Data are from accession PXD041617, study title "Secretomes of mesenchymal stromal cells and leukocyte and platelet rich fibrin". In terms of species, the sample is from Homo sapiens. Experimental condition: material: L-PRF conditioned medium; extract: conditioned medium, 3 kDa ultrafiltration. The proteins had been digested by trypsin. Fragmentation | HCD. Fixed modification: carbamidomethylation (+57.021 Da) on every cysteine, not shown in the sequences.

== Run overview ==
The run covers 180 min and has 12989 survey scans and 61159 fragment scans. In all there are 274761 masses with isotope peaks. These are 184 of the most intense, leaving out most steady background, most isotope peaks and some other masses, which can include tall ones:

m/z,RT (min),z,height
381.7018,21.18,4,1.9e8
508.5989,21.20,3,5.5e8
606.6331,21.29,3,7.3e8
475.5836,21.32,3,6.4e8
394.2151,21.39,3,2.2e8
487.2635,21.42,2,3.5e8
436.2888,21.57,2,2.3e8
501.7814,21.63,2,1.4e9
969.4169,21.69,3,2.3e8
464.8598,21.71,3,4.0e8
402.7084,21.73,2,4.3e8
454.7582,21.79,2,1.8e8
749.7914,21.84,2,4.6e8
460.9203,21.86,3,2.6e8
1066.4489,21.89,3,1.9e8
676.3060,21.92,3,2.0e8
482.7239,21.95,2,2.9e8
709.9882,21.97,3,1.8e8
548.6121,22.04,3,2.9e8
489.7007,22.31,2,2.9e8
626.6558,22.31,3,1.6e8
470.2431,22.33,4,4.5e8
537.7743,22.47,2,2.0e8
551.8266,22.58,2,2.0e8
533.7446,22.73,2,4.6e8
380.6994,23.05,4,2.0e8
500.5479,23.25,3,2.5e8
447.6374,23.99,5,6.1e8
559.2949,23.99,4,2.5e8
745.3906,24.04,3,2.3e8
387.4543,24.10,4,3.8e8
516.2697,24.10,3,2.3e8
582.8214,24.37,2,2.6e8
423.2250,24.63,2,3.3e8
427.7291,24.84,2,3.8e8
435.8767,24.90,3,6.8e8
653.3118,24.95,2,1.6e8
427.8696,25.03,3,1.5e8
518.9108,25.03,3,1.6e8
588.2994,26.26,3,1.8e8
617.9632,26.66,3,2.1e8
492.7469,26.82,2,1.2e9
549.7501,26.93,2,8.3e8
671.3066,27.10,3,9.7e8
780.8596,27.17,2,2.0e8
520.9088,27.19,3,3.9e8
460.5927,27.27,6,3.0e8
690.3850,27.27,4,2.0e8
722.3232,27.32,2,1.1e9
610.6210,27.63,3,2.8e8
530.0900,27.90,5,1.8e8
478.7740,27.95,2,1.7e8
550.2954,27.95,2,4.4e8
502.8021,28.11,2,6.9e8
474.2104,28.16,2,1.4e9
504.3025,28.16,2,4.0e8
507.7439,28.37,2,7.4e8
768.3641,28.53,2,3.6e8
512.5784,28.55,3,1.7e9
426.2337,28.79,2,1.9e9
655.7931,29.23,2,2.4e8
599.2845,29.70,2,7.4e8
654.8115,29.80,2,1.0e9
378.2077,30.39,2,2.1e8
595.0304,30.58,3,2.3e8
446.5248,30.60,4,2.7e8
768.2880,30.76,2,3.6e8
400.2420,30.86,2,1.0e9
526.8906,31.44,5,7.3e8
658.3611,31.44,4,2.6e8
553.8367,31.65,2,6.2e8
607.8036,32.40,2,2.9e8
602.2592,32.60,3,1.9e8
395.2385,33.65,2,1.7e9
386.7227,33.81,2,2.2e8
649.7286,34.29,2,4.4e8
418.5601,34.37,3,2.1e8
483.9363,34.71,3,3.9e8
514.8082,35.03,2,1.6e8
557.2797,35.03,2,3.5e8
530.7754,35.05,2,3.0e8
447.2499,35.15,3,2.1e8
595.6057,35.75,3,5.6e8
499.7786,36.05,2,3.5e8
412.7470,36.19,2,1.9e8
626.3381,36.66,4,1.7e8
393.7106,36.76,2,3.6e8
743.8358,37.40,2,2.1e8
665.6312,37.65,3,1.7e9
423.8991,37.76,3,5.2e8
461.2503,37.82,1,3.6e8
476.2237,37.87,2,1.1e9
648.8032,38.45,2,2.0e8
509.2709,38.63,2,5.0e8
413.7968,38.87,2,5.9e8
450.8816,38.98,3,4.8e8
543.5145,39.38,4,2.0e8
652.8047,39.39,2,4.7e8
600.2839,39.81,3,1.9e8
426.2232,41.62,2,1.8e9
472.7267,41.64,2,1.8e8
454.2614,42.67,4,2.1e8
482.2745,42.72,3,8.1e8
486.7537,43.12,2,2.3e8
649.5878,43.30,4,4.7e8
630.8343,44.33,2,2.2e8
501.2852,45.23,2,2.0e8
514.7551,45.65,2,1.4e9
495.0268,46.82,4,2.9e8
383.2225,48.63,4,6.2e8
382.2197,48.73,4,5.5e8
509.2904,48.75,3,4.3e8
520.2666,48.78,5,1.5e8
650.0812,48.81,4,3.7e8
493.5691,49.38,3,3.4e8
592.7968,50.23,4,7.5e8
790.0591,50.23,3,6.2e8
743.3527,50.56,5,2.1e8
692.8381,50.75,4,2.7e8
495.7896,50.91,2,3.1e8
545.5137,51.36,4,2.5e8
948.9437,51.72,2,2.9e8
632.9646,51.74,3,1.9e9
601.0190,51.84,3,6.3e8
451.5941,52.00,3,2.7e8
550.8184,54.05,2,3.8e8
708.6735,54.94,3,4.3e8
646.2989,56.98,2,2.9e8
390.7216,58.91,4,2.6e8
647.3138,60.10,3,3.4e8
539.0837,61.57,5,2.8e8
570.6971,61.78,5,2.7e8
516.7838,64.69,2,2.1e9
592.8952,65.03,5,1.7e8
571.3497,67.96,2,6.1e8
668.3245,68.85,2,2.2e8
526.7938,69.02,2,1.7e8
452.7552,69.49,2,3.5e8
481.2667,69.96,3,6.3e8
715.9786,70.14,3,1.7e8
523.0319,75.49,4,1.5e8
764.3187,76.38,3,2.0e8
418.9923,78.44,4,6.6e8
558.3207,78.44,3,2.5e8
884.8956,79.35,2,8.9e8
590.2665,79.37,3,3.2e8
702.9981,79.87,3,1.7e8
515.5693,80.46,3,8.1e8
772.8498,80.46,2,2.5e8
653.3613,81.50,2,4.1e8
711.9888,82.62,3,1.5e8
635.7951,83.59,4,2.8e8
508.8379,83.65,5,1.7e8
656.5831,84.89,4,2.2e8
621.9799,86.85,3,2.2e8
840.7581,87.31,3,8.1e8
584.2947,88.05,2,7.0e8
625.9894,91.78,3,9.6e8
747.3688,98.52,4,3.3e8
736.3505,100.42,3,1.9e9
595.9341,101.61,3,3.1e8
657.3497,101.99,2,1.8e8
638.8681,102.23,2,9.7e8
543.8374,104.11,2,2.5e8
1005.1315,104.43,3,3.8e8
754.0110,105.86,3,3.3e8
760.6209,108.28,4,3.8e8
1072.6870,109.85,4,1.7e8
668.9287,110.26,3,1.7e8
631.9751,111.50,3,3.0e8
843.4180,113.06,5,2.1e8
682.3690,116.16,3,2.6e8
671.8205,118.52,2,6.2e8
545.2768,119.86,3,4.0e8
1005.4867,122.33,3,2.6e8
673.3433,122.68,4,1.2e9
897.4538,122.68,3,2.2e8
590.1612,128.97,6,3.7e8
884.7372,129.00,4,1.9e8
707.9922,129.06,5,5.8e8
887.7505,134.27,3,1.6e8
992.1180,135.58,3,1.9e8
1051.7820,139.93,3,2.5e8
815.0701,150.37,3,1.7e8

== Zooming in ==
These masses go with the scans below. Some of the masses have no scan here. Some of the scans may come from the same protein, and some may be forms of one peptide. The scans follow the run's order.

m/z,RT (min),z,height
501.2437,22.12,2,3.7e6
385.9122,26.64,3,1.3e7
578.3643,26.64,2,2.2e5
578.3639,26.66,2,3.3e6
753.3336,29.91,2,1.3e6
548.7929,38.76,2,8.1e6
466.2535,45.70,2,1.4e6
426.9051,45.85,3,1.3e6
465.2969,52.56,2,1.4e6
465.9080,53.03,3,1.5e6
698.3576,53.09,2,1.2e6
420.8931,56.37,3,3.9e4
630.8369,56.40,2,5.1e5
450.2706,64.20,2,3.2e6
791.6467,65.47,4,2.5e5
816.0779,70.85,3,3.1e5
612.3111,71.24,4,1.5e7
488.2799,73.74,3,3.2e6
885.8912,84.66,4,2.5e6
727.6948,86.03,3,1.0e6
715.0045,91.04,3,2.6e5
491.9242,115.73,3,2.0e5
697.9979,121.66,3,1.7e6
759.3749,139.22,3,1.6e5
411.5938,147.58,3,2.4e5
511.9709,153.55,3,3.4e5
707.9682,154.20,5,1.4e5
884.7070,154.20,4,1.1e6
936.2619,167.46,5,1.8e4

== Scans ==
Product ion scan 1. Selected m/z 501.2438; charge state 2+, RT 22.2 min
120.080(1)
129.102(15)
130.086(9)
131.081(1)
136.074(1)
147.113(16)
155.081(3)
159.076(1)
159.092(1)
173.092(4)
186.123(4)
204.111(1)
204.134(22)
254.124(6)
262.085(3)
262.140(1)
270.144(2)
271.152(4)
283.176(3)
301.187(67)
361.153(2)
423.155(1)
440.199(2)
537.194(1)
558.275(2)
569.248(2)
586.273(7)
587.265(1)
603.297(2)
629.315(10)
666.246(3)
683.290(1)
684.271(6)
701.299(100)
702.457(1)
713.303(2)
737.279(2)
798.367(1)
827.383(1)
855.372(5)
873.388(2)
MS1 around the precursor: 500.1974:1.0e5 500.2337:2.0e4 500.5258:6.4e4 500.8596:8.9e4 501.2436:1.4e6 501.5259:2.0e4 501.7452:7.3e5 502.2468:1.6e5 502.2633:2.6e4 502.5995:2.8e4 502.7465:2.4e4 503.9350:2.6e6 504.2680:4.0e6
Ranking: {"NRWEDPGK": 0.99}
Protein: Complement C3 (C3, P01024)
Fragment matches: y1 = 147.113 | y2 = 204.134 | y3 = 301.187 | b2 = 271.152 | b4 = 586.273 | b5 = 701.299 | b7 = 855.372 | y1-H2O = 129.102 | y1-NH3 = 130.086 | y2-H2O = 186.123 | y3-H2O = 283.176 | b2-NH3 = 254.124 | b3-NH3 = 440.199 | b4-NH3 = 569.248 | b5-H2O = 683.290 | b5-NH3 = 684.271 | a4 = 558.275 | a7 = 827.383 | PG internal = 155.081 | imm W = 159.092

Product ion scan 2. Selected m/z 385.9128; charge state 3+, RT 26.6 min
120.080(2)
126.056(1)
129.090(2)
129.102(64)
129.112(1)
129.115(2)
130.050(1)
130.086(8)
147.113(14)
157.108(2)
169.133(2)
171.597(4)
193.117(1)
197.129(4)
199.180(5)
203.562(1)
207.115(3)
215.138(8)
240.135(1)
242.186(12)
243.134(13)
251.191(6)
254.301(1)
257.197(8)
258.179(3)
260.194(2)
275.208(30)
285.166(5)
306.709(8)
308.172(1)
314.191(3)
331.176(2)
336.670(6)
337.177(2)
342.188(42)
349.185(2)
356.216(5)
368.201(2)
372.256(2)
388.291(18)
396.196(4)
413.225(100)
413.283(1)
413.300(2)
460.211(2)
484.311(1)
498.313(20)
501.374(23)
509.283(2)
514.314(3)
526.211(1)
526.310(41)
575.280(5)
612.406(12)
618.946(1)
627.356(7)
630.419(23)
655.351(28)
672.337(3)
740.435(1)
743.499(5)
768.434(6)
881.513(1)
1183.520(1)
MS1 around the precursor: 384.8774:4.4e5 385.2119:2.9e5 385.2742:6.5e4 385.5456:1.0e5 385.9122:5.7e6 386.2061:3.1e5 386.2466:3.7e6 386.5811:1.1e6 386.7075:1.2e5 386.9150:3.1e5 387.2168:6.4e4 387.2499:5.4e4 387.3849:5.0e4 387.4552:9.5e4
Ranking: {"RQGALELIKK": 0.99}
Protein: Complement C3 (C3, P01024)
Fragment matches: y1 = 147.113 | y2 = 275.208 | y3 = 388.291 | y4 = 501.374 | y4++ = 251.191 | y5 = 630.419 | y6 = 743.499 | y6++ = 372.256 | b2 = 285.166 | b3 = 342.188 | b3++ = 171.597 | b4 = 413.225 | b4++ = 207.115 | b5 = 526.310 | b6 = 655.351 | b7 = 768.434 | b8 = 881.513 | y1-H2O = 129.102 | y1-NH3 = 130.086 | y2-H2O = 257.197 | y2-NH3 = 258.179 | y5-H2O = 612.406 | y5-H2O++ = 306.709 | b4-NH3 = 396.196 | b5-NH3 = 509.283 | a1 = 129.115 | a3 = 314.191 | a5 = 498.313 | a6 = 627.356 | a7 = 740.435 | LE-CO internal = 215.138 | IK internal = 242.186 | LE internal = 243.134 | LEL internal = 356.216 | ELIK internal = 484.311 | imm R = 129.112

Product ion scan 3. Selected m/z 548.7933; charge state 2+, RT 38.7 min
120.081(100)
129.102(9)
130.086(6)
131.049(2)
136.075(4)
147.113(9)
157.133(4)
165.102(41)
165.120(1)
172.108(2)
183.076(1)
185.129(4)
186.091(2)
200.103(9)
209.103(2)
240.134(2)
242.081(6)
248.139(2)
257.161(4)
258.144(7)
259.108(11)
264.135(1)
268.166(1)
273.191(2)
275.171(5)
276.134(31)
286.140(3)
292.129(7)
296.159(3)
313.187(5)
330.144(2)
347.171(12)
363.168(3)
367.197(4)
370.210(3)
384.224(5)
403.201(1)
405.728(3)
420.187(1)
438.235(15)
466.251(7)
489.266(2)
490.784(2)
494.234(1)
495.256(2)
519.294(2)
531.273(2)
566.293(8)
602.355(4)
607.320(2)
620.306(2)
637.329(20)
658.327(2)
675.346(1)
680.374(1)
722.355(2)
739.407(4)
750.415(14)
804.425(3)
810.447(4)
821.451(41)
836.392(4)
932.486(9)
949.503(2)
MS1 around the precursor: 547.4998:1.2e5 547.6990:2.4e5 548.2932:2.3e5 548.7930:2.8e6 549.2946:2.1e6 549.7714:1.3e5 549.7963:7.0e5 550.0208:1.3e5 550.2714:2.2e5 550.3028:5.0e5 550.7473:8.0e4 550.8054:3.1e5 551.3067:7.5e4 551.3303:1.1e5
Ranking: {"FQALAQYQK": 0.99}
Protein: Complement C3 (C3, P01024)
Fragment matches: y1 = 147.113 | y2 = 275.171 | y3 = 438.235 | y4 = 566.293 | y5 = 637.329 | y6 = 750.415 | y7 = 821.451 | y8 = 949.503 | b2 = 276.134 | b3 = 347.171 | y1-H2O = 129.102 | y1-NH3 = 130.086 | y2-H2O = 257.161 | y2-NH3 = 258.144 | y5-NH3 = 620.306 | y6-NH3++ = 367.197 | y7-NH3 = 804.425 | y8-NH3 = 932.486 | b2-NH3 = 259.108 | b3-NH3 = 330.144 | a2 = 248.139 | AL-CO internal = 157.133 | QA-CO internal = 172.108 | AL internal = 185.129 | QA internal = 200.103 | QY-CO internal = 264.135 | QY internal = 292.129 | QAL internal = 313.187 | AQY internal = 363.168 | QALA internal = 384.224 | QYQ internal = 420.187 | imm F = 120.081 | imm Y = 136.075

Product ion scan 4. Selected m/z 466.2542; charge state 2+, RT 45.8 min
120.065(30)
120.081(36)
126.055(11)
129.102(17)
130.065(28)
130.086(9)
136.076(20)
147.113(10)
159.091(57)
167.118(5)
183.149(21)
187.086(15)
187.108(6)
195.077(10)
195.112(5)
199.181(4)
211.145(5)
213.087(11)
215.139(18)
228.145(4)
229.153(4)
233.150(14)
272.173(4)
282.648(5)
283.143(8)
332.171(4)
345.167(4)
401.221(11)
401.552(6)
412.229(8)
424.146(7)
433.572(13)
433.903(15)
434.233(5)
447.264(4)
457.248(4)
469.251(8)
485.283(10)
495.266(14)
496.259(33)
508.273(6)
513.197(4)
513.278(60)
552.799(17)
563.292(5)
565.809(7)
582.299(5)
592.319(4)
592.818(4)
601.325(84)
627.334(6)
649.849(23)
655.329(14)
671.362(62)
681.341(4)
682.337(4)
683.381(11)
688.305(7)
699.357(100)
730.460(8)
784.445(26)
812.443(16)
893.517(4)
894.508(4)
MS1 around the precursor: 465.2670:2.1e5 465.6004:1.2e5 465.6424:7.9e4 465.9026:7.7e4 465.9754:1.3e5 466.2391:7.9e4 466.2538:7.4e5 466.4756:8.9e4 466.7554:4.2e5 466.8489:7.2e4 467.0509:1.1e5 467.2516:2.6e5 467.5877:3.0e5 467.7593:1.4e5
Ranking: {"RAPSTWLT": 0.98}
Protein: Complement C3 (C3, P01024)
Fragment matches: y1 = 120.065 | y2 = 233.150 | b2 = 228.145 | b4 = 412.229 | b5 = 513.278 | b6 = 699.357 | b7 = 812.443 | y2-H2O = 215.139 | y3-H2O = 401.221 | b5-H2O = 495.266 | b6-H2O = 681.341 | a5 = 485.283 | a6 = 671.362 | a7 = 784.445 | prec-H2O++ = 457.248 | imm W = 159.091

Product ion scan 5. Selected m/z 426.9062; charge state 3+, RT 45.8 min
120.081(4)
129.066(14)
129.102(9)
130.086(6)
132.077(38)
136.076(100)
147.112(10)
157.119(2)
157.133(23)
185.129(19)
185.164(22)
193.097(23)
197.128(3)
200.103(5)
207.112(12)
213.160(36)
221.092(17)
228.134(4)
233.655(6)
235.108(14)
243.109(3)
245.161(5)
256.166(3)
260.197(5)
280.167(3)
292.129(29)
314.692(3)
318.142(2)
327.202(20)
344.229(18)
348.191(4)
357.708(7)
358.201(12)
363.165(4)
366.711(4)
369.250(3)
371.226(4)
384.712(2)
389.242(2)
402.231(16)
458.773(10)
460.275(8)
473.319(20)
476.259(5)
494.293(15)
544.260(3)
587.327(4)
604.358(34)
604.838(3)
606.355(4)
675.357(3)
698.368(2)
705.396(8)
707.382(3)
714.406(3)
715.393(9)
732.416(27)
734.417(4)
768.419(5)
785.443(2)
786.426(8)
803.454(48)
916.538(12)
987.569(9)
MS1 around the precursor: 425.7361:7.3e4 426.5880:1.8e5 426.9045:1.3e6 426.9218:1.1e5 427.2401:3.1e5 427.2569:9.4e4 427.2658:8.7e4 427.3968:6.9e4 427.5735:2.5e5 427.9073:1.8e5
Ranking: {"AGYALAQMGRLK": 0.99}
Protein: Complement C3 (C3, P01024)
Fragment matches: y1 = 147.112 | y2 = 260.197 | y4 = 473.319 | y5 = 604.358 | y6 = 732.416 | y6++ = 366.711 | y7 = 803.454 | y7++ = 402.231 | y8 = 916.538 | y8++ = 458.773 | y9 = 987.569 | y9++ = 494.293 | b2 = 129.066 | b3 = 292.129 | b4 = 363.165 | y1-H2O = 129.102 | y1-NH3 = 130.086 | y5-NH3 = 587.327 | y6-NH3 = 715.393 | y6-NH3++ = 358.201 | y7-NH3 = 786.426 | AL-CO internal = 157.133 | AL internal = 185.129 | GY-CO internal = 193.097 | AQ internal = 200.103 | YA-CO internal = 207.112 | GY internal = 221.092 | YA internal = 235.108 | ALA internal = 256.166 | YAL internal = 348.191 | imm Y = 136.076

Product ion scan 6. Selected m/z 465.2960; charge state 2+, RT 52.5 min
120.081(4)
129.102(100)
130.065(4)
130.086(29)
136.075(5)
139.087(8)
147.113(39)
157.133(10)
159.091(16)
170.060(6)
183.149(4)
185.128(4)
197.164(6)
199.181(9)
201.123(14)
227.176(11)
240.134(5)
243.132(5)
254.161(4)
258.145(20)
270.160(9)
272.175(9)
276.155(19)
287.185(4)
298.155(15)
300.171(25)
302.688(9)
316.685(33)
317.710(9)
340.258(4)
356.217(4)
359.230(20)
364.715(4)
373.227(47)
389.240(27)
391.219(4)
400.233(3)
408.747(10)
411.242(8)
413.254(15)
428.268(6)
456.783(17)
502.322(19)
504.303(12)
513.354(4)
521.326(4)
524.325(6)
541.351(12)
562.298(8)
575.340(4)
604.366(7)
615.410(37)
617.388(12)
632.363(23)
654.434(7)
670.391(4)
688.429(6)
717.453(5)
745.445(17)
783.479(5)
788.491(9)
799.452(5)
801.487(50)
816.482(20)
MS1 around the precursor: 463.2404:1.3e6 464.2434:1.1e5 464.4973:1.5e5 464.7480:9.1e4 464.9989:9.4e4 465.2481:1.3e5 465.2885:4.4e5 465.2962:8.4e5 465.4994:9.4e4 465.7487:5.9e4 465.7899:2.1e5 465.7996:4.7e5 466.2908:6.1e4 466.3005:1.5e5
Ranking: {"KWLILEK": 0.99}
Protein: Complement C3 (C3, P01024)
Fragment matches: y1 = 147.113 | y2 = 276.155 | y3 = 389.240 | y4 = 502.322 | y5 = 615.410 | y6 = 801.487 | b3 = 428.268 | b4 = 541.351 | b5 = 654.434 | b6 = 783.479 | y1-H2O = 129.102 | y1-NH3 = 130.086 | y2-H2O = 258.145 | b2-NH3 = 298.155 | b3-NH3 = 411.242 | b4-NH3 = 524.325 | a2 = 287.185 | a4 = 513.354 | prec-NH3++ = 456.783 | LIL internal = 340.258 | ILE internal = 356.217 | WLI internal = 413.254 | imm W = 159.091

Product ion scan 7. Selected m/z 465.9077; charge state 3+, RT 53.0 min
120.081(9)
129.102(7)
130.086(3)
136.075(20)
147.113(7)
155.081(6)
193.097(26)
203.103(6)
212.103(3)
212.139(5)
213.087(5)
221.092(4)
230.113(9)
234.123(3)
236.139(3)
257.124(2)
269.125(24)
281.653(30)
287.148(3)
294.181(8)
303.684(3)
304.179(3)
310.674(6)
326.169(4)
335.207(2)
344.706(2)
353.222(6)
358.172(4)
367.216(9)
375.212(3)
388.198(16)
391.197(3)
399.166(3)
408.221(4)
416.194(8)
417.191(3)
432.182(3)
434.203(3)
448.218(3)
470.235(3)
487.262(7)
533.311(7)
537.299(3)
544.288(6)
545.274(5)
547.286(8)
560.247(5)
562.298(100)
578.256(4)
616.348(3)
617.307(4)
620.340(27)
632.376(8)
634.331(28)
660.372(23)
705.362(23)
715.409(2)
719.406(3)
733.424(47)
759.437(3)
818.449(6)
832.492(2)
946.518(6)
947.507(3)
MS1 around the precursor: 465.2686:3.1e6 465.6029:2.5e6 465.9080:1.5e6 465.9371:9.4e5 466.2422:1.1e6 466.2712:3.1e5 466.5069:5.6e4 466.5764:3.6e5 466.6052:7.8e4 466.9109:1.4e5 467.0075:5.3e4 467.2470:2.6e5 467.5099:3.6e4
Ranking: {"GYTQQLAFRQPS": 0.99}
Protein: Complement C3 (C3, P01024)
Fragment matches: y2 = 203.103 | y4 = 487.262 | y5 = 634.331 | y6 = 705.362 | y7 = 818.449 | y8 = 946.518 | b2 = 221.092 | b5 = 578.256 | y4-NH3 = 470.235 | y5-NH3 = 617.307 | b4-H2O = 432.182 | b5-H2O = 560.247 | a2 = 193.097 | TQQ internal = 358.172 | AFR internal = 375.212 | imm F = 120.081 | imm Y = 136.075

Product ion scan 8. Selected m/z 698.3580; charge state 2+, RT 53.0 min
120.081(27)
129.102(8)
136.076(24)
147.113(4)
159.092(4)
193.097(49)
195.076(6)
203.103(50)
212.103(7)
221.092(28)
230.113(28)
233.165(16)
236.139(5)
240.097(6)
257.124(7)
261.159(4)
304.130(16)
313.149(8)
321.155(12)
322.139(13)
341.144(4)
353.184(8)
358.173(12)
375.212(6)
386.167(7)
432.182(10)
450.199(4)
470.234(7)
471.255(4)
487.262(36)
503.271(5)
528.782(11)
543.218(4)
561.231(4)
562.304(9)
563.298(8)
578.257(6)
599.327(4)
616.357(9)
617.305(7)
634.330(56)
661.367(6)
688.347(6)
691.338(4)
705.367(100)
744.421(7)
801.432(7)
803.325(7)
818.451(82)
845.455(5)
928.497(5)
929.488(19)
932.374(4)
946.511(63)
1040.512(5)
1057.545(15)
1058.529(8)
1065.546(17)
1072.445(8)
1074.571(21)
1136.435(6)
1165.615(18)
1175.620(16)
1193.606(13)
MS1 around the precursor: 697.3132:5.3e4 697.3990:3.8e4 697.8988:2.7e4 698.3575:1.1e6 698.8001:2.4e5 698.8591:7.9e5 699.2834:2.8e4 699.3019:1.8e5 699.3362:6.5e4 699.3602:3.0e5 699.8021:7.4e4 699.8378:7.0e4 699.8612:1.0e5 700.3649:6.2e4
The same neutral mass as scan 7, in a different charge state and at about the same time. The peaks in common include that scan's b2, b5, y2, y4, y5, y6, y7 and y8.
Ranking: {"GYTQQLAFRQPS": 0.99}
Protein: Complement C3 (C3, P01024)
Fragment matches: y2 = 203.103 | y4 = 487.262 | y5 = 634.330 | y6 = 705.367 | y6++ = 353.184 | y7 = 818.451 | y8 = 946.511 | y9 = 1074.571 | y10 = 1175.620 | b2 = 221.092 | b3 = 322.139 | b4 = 450.199 | b5 = 578.257 | b6 = 691.338 | b9 = 1065.546 | b10 = 1193.606 | y3-H2O = 313.149 | y4-NH3 = 470.234 | y5-NH3 = 617.305 | y6-NH3 = 688.347 | y7-NH3 = 801.432 | y8-H2O = 928.497 | y8-NH3 = 929.488 | y9-NH3 = 1057.545 | y9-H2O++ = 528.782 | b3-H2O = 304.130 | b5-NH3 = 561.231 | a2 = 193.097 | a10 = 1165.615 | TQ-H2O internal = 212.103 | TQ internal = 230.113 | QQ internal = 257.124 | TQQ internal = 358.173 | AFR internal = 375.212 | TQQL internal = 471.255 | AFRQ internal = 503.271 | imm F = 120.081 | imm Y = 136.076

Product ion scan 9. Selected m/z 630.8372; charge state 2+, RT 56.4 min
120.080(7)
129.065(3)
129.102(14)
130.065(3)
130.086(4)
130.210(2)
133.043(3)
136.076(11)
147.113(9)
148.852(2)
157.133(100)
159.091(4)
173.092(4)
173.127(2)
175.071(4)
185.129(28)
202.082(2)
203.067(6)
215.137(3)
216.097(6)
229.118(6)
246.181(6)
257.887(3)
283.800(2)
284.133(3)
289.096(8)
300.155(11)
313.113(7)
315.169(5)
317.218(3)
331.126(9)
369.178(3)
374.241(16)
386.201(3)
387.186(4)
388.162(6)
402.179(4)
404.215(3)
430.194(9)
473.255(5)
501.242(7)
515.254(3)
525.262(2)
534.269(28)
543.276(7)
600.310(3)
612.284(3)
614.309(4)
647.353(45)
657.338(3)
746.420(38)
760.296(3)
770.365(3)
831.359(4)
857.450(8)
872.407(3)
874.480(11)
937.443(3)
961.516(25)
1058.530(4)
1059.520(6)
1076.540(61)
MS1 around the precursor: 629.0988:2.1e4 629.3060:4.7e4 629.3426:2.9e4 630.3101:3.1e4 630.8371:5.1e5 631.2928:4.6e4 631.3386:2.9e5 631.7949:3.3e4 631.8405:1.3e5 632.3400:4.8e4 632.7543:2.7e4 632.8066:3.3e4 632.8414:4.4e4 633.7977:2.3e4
Ranking: {"AIDSQVLCGAVK": 0.99}
Protein: Complement C3 (C3, P01024)
Fragment matches: y1 = 147.113 | y2 = 246.181 | y3 = 317.218 | y4 = 374.241 | y5 = 534.269 | y6 = 647.353 | y7 = 746.420 | y8 = 874.480 | y9 = 961.516 | y10 = 1076.540 | b2 = 185.129 | b3 = 300.155 | b4 = 387.186 | b6 = 614.309 | y1-H2O = 129.102 | y1-NH3 = 130.086 | y8-NH3 = 857.450 | y10-H2O = 1058.530 | y10-NH3 = 1059.520 | b4-H2O = 369.178 | a2 = 157.133 | GA internal = 129.065 | DS-CO internal = 175.071 | DS internal = 203.067 | SQ internal = 216.097 | ID internal = 229.118 | CGA internal = 289.096 | DSQ-H2O internal = 313.113 | DSQ internal = 331.126 | CGAV internal = 388.162 | LCGA internal = 402.179 | DSQV internal = 430.194 | imm C(cam) = 133.043

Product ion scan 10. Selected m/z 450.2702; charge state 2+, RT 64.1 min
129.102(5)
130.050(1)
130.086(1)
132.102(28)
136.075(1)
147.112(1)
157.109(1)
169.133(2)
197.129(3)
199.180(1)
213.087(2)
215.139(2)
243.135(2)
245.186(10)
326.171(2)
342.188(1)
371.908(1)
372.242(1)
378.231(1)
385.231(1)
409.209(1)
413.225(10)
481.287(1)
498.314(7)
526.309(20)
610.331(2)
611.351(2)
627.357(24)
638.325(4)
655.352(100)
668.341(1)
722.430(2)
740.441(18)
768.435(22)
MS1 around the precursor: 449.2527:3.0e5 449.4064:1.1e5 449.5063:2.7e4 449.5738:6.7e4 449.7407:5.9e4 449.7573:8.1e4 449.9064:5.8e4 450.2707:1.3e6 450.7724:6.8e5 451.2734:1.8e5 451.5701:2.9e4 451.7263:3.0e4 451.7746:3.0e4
Against scan 2, this peptide measures about 256.19 Da lighter. Shared peaks include scan 2's b3, b4, b5, b6 and b7. Shifted by that mass: scan 2's y3 to 132.102 (y1 here), y4 to 245.186 (y2 here).
Ranking: {"RQGALELI": 0.99}
Protein: Complement C3 (C3, P01024)
Fragment matches: y1 = 132.102 | y2 = 245.186 | b3 = 342.188 | b4 = 413.225 | b5 = 526.309 | b6 = 655.352 | b7 = 768.435 | b6-NH3 = 638.325 | a4 = 385.231 | a5 = 498.314 | a6 = 627.357 | a7 = 740.441 | LE-CO internal = 215.139 | LE internal = 243.135

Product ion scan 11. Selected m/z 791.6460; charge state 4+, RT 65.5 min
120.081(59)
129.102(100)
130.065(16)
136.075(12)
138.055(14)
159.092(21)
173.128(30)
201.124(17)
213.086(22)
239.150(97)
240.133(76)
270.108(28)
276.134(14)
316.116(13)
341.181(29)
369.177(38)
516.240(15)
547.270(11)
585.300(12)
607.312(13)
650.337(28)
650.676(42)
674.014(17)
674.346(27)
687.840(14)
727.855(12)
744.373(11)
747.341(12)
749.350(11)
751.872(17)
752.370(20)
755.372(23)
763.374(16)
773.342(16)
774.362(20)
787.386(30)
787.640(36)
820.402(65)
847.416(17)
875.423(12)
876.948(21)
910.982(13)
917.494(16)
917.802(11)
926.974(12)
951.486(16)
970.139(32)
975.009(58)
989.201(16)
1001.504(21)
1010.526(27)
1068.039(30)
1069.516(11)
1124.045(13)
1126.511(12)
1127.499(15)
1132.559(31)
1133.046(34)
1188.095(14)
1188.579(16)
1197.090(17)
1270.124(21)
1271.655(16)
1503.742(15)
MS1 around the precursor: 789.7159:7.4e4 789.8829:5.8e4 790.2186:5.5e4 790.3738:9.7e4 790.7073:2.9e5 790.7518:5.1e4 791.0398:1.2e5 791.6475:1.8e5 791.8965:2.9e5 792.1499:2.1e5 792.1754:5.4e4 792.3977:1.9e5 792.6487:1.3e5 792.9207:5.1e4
Ranking: {"QKPDGVFQEDAPVIHQEMIGGLRNNNEK": 0.90}
Protein: Complement C3 (C3, P01024)
Fragment matches: y9 = 1001.504 | y12++ = 687.840 | y13++ = 751.872 | y14++ = 820.402 | y14+++ = 547.270 | y15++ = 876.948 | y17++ = 975.009 | y17+++ = 650.337 | y18++ = 1010.526 | y18+++ = 674.014 | y19++ = 1068.039 | y20++ = 1132.559 | y20+++ = 755.372 | y22++ = 1270.124 | y1-H2O = 129.102 | y20-NH3++ = 1124.045 | y21-NH3++ = 1188.095 | b2-H2O = 239.150 | b2-NH3 = 240.133 | b2-H2O++ = 120.081 | b6-H2O = 607.312 | b10-H2O = 1126.511 | b10-NH3 = 1127.499 | prec-NH3++++ = 787.386 | PD internal = 213.086 | PDG internal = 270.108 | FQ internal = 276.134 | EDA internal = 316.116 | KPD internal = 341.181 | PDGV internal = 369.177 | y17+++ isotope = 650.676 | y18+++ isotope = 674.346 | y13++ isotope = 752.370 | prec-NH3++++ isotope = 787.640

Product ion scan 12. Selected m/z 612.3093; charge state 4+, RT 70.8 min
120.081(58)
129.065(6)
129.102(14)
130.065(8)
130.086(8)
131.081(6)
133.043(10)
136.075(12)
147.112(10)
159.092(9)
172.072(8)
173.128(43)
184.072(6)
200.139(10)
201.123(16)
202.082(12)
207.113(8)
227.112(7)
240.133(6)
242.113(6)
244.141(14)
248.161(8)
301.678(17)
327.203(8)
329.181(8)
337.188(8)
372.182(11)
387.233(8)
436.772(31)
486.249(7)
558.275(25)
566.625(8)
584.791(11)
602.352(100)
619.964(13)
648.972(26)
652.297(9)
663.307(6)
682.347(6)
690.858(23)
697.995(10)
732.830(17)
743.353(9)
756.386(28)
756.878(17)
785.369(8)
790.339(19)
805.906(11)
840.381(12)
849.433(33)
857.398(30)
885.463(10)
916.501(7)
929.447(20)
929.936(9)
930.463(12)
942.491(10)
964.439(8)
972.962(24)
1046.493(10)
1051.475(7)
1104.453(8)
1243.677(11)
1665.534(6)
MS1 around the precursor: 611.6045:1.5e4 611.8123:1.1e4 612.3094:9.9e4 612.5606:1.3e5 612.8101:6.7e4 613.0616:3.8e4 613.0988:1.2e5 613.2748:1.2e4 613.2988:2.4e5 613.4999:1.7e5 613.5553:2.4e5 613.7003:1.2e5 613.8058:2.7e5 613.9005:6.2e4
Ranking: {"SLQEAKDICEEQVNSLPGSITK": 0.90}
Protein: Complement C3 (C3, P01024)
Fragment matches: y1 = 147.112 | y2 = 248.161 | y6 = 602.352 | y6++ = 301.678 | y9 = 916.501 | b2 = 201.123 | b3 = 329.181 | b8 = 885.463 | b11++ = 652.297 | y1-H2O = 129.102 | y1-NH3 = 130.086 | b15-H2O++ = 857.398 | a2 = 173.128 | PGS internal = 242.113 | imm C(cam) = 133.043

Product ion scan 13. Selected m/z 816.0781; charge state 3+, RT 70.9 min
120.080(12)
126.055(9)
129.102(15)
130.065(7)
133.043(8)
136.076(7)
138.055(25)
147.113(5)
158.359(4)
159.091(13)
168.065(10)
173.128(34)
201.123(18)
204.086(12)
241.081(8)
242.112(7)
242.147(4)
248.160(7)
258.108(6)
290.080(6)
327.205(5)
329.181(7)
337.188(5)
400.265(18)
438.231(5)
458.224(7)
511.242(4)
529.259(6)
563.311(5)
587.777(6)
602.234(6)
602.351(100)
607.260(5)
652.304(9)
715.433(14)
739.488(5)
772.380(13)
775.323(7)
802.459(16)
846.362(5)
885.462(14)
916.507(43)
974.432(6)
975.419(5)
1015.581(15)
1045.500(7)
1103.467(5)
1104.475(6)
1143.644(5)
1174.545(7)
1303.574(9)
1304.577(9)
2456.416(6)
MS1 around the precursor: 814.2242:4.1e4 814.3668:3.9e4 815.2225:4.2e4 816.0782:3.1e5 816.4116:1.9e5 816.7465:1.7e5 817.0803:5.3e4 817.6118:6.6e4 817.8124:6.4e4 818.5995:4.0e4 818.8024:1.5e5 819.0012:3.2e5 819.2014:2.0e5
The same neutral mass as scan 12, at another charge and at about the same time. The peaks in common include scan 12's b2, b3, b8, b11++, y1, y2, y6 and y9.
Ranking: {"SLQEAKDICEEQVNSLPGSITK": 0.99}
Protein: Complement C3 (C3, P01024)
Fragment matches: y1 = 147.113 | y2 = 248.160 | y6 = 602.351 | y7 = 715.433 | y8 = 802.459 | y9 = 916.507 | y10 = 1015.581 | y11 = 1143.644 | b2 = 201.123 | b3 = 329.181 | b4 = 458.224 | b5 = 529.259 | b7 = 772.380 | b8 = 885.462 | b9 = 1045.500 | b10 = 1174.545 | b10++ = 587.777 | b11 = 1303.574 | b11++ = 652.304 | y1-H2O = 129.102 | y11-H2O++ = 563.311 | b5-H2O = 511.242 | a2 = 173.128 | PGS internal = 242.112 | QE internal = 258.108 | CE internal = 290.080 | imm C(cam) = 133.043 | b11 isotope = 1304.577

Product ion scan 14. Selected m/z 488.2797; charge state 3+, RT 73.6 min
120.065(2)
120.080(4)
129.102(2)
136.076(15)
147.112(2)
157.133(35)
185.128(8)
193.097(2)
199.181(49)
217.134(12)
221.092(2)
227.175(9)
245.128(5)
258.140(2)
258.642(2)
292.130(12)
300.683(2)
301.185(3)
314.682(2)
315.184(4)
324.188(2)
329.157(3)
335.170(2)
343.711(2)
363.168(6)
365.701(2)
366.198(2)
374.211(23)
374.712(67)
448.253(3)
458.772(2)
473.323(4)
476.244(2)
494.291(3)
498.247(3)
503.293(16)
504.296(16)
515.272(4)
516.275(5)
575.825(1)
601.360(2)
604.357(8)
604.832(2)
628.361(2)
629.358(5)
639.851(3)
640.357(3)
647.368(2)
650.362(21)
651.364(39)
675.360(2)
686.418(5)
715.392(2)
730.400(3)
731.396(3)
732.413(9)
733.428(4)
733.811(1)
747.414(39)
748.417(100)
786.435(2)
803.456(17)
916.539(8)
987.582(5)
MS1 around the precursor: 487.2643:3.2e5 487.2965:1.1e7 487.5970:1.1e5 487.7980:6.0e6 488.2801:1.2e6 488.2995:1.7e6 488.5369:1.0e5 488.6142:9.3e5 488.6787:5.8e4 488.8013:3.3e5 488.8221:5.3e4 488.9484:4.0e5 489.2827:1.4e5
Relative to scan 5, this peptide measures about 184.12 Da heavier. The peaks in common include that scan's y4, y5, y6, y7, y8, y8++, y9 and y9++. Moved by the same mass: that scan's b3 to 476.244 (b5 here).
Ranking: {"AIAGYALAQMGRLK": 0.99}
Protein: Complement C3 (C3, P01024)
Fragment matches: y1 = 147.112 | y4 = 473.323 | y5 = 604.357 | y6 = 732.413 | y7 = 803.456 | y8 = 916.539 | y8++ = 458.772 | y9 = 987.582 | y9++ = 494.291 | y10++ = 575.825 | y12++ = 639.851 | b2 = 185.128 | b5 = 476.244 | b8 = 731.396 | y1-H2O = 129.102 | y6-NH3 = 715.392 | y7-NH3 = 786.435 | a2 = 157.133 | a5 = 448.253 | AGY internal = 292.130 | AGYA internal = 363.168 | imm Y = 136.076 | y12++ isotope = 640.357

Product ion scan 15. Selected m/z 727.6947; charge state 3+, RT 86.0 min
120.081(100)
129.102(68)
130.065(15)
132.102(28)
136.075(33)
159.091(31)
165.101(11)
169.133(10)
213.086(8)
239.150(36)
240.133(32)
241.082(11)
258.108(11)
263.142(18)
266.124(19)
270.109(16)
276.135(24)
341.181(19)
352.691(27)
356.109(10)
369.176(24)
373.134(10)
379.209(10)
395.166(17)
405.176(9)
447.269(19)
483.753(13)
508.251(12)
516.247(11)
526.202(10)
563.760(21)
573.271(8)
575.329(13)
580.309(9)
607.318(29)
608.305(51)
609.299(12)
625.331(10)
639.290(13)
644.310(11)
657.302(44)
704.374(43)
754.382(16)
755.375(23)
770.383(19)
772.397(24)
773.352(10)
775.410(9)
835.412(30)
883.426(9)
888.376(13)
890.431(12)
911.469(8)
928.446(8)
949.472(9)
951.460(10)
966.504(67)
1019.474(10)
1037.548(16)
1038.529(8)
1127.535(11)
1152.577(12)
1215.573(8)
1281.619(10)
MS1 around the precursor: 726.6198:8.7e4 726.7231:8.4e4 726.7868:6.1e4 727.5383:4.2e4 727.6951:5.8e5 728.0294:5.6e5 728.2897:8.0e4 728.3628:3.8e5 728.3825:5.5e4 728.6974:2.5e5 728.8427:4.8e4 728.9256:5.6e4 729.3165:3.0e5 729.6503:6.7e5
Ranking: {"QKPDGVFQEDAPVIHQEMI": 0.99}
Protein: Complement C3 (C3, P01024)
Fragment matches: y1 = 132.102 | y2 = 263.142 | y5 = 657.302 | y6 = 770.383 | y8 = 966.504 | y8++ = 483.753 | y9 = 1037.548 | y10 = 1152.577 | y11 = 1281.619 | b6 = 625.331 | b7 = 772.397 | b11 = 1215.573 | y5-H2O = 639.290 | y8-NH3 = 949.472 | b2-H2O = 239.150 | b2-NH3 = 240.133 | b2-H2O++ = 120.081 | b5-H2O = 508.251 | b6-H2O = 607.318 | b6-NH3 = 608.305 | b7-H2O = 754.382 | b7-NH3 = 755.375 | b8-NH3 = 883.426 | b10-H2O++ = 563.760 | b17-NH3++ = 951.460 | PD internal = 213.086 | QE internal = 258.108 | HQ internal = 266.124 | PDG internal = 270.109 | FQ internal = 276.135 | KPD internal = 341.181 | PDGV internal = 369.176 | QED internal = 373.134 | IHQ internal = 379.209 | HQE internal = 395.166 | FQE internal = 405.176 | PVIH internal = 447.269 | PDGVF internal = 516.247 | PVIHQ internal = 575.329 | PVIHQE internal = 704.374

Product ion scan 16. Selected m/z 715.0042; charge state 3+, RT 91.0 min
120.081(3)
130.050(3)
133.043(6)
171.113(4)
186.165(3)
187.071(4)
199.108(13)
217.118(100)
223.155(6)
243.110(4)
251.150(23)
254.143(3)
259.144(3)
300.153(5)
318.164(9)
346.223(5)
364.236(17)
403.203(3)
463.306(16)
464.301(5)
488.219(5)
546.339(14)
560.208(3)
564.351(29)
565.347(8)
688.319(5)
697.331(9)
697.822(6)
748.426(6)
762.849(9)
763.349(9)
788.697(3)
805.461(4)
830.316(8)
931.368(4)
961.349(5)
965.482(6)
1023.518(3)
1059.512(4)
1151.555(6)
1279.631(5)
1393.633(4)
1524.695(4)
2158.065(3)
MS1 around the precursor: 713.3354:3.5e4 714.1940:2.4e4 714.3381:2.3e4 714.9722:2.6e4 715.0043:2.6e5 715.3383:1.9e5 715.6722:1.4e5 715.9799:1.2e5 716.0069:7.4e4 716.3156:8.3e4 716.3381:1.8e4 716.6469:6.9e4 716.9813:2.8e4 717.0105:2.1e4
Ranking: {"HLIVTPSGCGEQNMIGMTPT": 0.99}
Protein: Complement C3 (C3, P01024)
Fragment matches: y2 = 217.118 | y3 = 318.164 | b2 = 251.150 | b3 = 364.236 | b4 = 463.306 | b5 = 564.351 | b7 = 748.426 | b8 = 805.461 | b9 = 965.482 | b11 = 1151.555 | b12 = 1279.631 | b13 = 1393.633 | b13++ = 697.331 | b14 = 1524.695 | b14++ = 762.849 | y2-H2O = 199.108 | y3-H2O = 300.153 | y5-H2O = 488.219 | b3-H2O = 346.223 | b5-H2O = 546.339 | b13-H2O++ = 688.319 | a2 = 223.155 | IG internal = 171.113 | GE internal = 187.071 | QN internal = 243.110 | IGMT internal = 403.203 | imm C(cam) = 133.043 | b14++ isotope = 763.349

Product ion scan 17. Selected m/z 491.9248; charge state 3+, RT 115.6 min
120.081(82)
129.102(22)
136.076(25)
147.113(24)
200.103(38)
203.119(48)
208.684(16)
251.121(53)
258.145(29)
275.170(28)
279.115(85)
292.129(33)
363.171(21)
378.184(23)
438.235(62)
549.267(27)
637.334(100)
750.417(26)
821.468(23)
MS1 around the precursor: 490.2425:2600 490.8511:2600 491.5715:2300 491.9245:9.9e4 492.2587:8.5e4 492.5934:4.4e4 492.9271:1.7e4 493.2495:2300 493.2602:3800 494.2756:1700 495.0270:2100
Compared with scan 3, this peptide measures about 377.18 Da heavier. Recurring here: that scan's y1, y2, y3, y5, y6 and y7.
Ranking: {"FMVFQALAQYQK": 0.99}
Protein: Complement C3 (C3, P01024)
Fragment matches: y1 = 147.113 | y2 = 275.170 | y3 = 438.235 | y5 = 637.334 | y6 = 750.417 | y7 = 821.468 | b2 = 279.115 | b3 = 378.184 | y1-H2O = 129.102 | y2-NH3 = 258.145 | y4-NH3 = 549.267 | a2 = 251.121 | QA internal = 200.103 | QY internal = 292.129 | imm F = 120.081 | imm Y = 136.076

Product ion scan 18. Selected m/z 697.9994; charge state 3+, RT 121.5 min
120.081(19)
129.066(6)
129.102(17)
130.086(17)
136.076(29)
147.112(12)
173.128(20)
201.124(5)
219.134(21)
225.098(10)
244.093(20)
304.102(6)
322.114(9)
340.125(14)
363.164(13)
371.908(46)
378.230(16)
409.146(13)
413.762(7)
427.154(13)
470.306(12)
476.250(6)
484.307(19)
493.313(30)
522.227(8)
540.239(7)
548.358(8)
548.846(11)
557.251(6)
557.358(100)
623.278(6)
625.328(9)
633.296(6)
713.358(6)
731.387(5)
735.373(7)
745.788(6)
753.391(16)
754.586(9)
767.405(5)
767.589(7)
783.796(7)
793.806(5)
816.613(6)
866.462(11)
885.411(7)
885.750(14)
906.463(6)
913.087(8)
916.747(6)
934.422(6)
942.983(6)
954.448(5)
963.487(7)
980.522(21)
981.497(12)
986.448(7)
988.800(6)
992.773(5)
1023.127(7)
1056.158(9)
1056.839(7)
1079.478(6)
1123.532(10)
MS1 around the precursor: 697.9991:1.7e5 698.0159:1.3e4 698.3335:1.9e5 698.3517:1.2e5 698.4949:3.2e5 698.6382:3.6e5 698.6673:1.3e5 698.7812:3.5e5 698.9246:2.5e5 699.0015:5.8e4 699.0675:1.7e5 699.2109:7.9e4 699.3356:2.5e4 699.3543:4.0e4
Ranking: {"AGDFLEANYMNLQRSYTV": 0.90}
Protein: Complement C3 (C3, P01024)
Fragment matches: y2 = 219.134 | y5 = 625.328 | y6 = 753.391 | y7 = 866.462 | y8 = 980.522 | b2 = 129.066 | b3 = 244.093 | b6 = 633.296 | y2-H2O = 201.124 | y6-H2O = 735.373 | y8-NH3 = 963.487 | imm F = 120.081 | imm Y = 136.076

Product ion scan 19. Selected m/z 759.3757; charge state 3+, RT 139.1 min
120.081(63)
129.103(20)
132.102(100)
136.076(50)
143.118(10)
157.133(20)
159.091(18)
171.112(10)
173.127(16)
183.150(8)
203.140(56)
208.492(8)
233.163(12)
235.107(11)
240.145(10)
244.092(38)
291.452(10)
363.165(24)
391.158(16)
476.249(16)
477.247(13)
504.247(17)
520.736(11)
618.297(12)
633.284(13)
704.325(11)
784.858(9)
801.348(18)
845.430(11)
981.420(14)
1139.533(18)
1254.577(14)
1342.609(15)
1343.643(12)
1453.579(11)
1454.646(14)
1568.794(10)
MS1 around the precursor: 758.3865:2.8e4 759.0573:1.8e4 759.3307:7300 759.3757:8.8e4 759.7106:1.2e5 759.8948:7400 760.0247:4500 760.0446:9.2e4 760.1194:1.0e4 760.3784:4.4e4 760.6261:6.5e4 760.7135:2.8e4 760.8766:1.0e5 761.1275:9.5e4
Ranking: {"AGDFLEANYMNLQRSYTVAI": 0.90}
Protein: Complement C3 (C3, P01024)
Fragment matches: y1 = 132.102 | y2 = 203.140 | b3 = 244.092 | b4 = 391.158 | b5 = 504.247 | b6 = 633.284 | b7 = 704.325 | b9 = 981.420 | b8-NH3 = 801.348 | a4 = 363.165 | a5 = 476.249 | VA-CO internal = 143.118 | VA internal = 171.112 | imm F = 120.081 | imm Y = 136.076

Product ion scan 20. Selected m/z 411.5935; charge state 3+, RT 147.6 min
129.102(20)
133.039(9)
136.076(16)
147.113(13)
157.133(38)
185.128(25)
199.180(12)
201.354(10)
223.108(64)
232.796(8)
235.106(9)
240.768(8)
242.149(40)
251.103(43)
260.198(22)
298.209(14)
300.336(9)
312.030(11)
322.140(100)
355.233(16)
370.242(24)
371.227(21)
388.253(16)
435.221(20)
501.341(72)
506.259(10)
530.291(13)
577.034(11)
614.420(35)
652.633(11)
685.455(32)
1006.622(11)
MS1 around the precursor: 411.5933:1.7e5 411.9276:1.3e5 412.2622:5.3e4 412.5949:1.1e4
Ranking: {"SYALLALLQLK": 0.99}
Protein: Complement C3 (C3, P01024)
Fragment matches: y1 = 147.113 | y2 = 260.198 | y3 = 388.253 | y4 = 501.341 | y5 = 614.420 | y6 = 685.455 | b2 = 251.103 | b3 = 322.140 | b4 = 435.221 | y1-H2O = 129.102 | y3-H2O = 370.242 | y3-NH3 = 371.227 | b5-H2O = 530.291 | a2 = 223.108 | AL-CO internal = 157.133 | AL internal = 185.128 | YA internal = 235.106 | LQ internal = 242.149 | ALL internal = 298.209 | LLQ internal = 355.233 | imm Y = 136.076

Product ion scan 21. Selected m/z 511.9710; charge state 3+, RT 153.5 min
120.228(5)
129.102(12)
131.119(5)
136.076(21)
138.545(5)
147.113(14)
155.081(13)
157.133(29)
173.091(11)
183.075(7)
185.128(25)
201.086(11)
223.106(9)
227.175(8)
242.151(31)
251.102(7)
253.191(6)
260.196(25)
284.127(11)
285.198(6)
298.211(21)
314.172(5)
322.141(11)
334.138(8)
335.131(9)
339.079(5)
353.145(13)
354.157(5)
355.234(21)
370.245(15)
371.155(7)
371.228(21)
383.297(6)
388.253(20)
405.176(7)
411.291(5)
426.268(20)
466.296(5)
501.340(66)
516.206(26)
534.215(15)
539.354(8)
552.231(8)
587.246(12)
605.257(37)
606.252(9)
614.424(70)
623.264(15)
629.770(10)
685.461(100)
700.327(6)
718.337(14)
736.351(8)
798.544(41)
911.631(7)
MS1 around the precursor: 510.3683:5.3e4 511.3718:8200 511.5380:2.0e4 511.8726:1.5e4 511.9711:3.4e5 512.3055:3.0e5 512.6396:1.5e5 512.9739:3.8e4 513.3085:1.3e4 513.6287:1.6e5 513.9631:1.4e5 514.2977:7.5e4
Compared with scan 20, this peptide measures about 301.13 Da heavier. Recurring here: scan 20's y1, y2, y3, y4, y5 and y6. Shifted by that mass: scan 20's b2 to 552.231 (b5 here), b3 to 623.264 (b6 here), b4 to 736.351 (b7 here).
Ranking: {"EATSYALLALLQLK": 0.90}
Protein: Complement C3 (C3, P01024)
Fragment matches: y1 = 147.113 | y2 = 260.196 | y3 = 388.253 | y4 = 501.340 | y5 = 614.424 | y6 = 685.461 | y7 = 798.544 | y8 = 911.631 | b2 = 201.086 | b5 = 552.231 | b6 = 623.264 | b7 = 736.351 | y1-H2O = 129.102 | y3-H2O = 370.245 | y3-NH3 = 371.228 | b2-H2O = 183.075 | b3-H2O = 284.127 | b4-H2O = 371.155 | b5-H2O = 534.215 | b6-H2O = 605.257 | b7-H2O = 718.337 | a2 = 173.091 | AL-CO internal = 157.133 | AL internal = 185.128 | SY-CO internal = 223.106 | LL internal = 227.175 | LQ internal = 242.151 | SY internal = 251.102 | ALL internal = 298.211 | SYA internal = 322.141 | LLQ internal = 355.234 | ALLQ internal = 426.268 | imm Y = 136.076

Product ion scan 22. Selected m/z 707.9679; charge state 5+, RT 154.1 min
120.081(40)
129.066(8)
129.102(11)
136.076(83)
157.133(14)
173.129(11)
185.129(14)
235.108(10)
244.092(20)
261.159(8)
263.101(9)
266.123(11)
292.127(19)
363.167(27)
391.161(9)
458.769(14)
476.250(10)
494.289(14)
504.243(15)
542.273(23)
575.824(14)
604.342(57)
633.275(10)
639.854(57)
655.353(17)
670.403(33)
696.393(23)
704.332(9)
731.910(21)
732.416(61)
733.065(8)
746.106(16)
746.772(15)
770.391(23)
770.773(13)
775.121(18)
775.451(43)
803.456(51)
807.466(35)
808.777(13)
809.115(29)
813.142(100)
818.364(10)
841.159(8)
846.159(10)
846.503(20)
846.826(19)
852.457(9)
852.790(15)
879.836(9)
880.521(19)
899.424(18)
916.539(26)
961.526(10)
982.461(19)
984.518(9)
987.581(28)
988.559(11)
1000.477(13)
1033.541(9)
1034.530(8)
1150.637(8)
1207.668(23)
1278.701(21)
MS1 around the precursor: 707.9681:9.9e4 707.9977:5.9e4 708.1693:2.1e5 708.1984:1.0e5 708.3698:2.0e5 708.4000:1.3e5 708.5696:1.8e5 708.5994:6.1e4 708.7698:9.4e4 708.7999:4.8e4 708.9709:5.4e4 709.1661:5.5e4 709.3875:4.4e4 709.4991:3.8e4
Compared with scan 19, the neutral mass is about 1259.70 Da heavier. Recurring here: scan 19's b3, b4, b5 and b7.
Ranking: {"AGDFLEANYMNLQRSYTVAIAGYALAQMGRLK": 0.90}
Protein: Complement C3 (C3, P01024)
Fragment matches: y6 = 732.416 | y7 = 803.456 | y8 = 916.539 | y8++ = 458.769 | y9 = 987.581 | y9++ = 494.289 | y10 = 1150.637 | y10++ = 575.824 | y11 = 1207.668 | y11++ = 604.342 | y12 = 1278.701 | y12++ = 639.854 | y13++ = 696.393 | y14++ = 731.910 | y20+++ = 733.065 | y21+++ = 770.773 | y22+++ = 808.777 | y23+++ = 852.457 | b2 = 129.066 | b3 = 244.092 | b4 = 391.161 | b5 = 504.243 | b7 = 704.332 | b8 = 818.364 | y1-H2O = 129.102 | a4 = 363.167 | a5 = 476.250 | AI-CO internal = 157.133 | AI internal = 185.129 | YA internal = 235.108 | FL internal = 261.159 | DF internal = 263.101 | AGY internal = 292.127 | imm F = 120.081 | imm Y = 136.076 | y22+++ isotope = 809.115 | y23+++ isotope = 852.790

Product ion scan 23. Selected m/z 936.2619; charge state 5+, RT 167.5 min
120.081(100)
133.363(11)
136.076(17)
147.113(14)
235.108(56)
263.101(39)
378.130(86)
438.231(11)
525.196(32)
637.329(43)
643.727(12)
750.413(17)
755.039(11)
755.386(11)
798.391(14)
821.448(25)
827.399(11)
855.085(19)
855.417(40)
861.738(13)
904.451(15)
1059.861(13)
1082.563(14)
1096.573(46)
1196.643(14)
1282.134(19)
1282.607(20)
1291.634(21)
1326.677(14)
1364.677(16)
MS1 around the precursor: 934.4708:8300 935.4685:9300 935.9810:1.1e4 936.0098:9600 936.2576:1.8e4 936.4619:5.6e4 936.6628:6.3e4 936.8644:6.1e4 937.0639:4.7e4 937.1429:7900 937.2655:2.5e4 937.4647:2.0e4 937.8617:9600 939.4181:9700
Against scan 17, this peptide measures about 3203.52 Da heavier. Shared peaks include scan 17's y1, y3, y5 and y6.
Ranking: {"DFDFVPPVVRWLNEQRYYGGGYGSTQATFMVFQALAQYQK": 0.90}
Protein: Complement C3 (C3, P01024)
Fragment matches: y1 = 147.113 | y3 = 438.231 | y5 = 637.329 | y6 = 750.413 | y7 = 821.448 | y9 = 1096.573 | y11 = 1326.677 | b2 = 263.101 | b3 = 378.130 | b4 = 525.196 | a2 = 235.108 | imm F = 120.081 | imm Y = 136.076

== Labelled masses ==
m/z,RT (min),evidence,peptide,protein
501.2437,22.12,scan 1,NRWEDPGK,C3
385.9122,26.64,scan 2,RQGALELIKK,C3
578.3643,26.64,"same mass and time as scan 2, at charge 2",RQGALELIKK,C3
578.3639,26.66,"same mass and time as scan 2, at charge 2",RQGALELIKK,C3
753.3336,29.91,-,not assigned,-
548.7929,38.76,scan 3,FQALAQYQK,C3
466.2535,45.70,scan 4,RAPSTWLT,C3
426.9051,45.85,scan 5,AGYALAQMGRLK,C3
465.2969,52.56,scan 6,KWLILEK,C3
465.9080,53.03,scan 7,GYTQQLAFRQPS,C3
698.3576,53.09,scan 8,GYTQQLAFRQPS,C3
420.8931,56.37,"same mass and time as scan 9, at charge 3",AIDSQVLCGAVK,C3
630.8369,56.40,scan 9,AIDSQVLCGAVK,C3
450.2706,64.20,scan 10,RQGALELI,C3
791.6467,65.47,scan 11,QKPDGVFQEDAPVIHQEMIGGLRNNNEK,C3
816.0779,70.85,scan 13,SLQEAKDICEEQVNSLPGSITK,C3
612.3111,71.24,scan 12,SLQEAKDICEEQVNSLPGSITK,C3
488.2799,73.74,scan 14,AIAGYALAQMGRLK,C3
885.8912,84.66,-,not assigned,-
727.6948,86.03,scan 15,QKPDGVFQEDAPVIHQEMI,C3
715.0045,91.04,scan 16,HLIVTPSGCGEQNMIGMTPT,C3
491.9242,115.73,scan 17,FMVFQALAQYQK,C3
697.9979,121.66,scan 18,AGDFLEANYMNLQRSYTV,C3
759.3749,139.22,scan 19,AGDFLEANYMNLQRSYTVAI,C3
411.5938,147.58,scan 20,SYALLALLQLK,C3
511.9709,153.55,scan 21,EATSYALLALLQLK,C3
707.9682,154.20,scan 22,AGDFLEANYMNLQRSYTVAIAGYALAQMGRLK,C3
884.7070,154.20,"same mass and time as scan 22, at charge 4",AGDFLEANYMNLQRSYTVAIAGYALAQMGRLK,C3
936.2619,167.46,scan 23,DFDFVPPVVRWLNEQRYYGGGYGSTQATFMVFQALAQYQK,C3

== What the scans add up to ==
- Scans 1, 2, 3, 4, 5, 6, 7, 8, 9, 10, 11, 12, 13, 14, 15, 16, 17, 18, 19, 20, 21, 22 and 23: 21 peptides of Complement C3 (C3, P01024). These scans cover residues 1002-1021, 1042-1063, 1072-1079, 1094-1139, 1150-1203, 1218-1225 and 1231-1284 of its 1663 residues.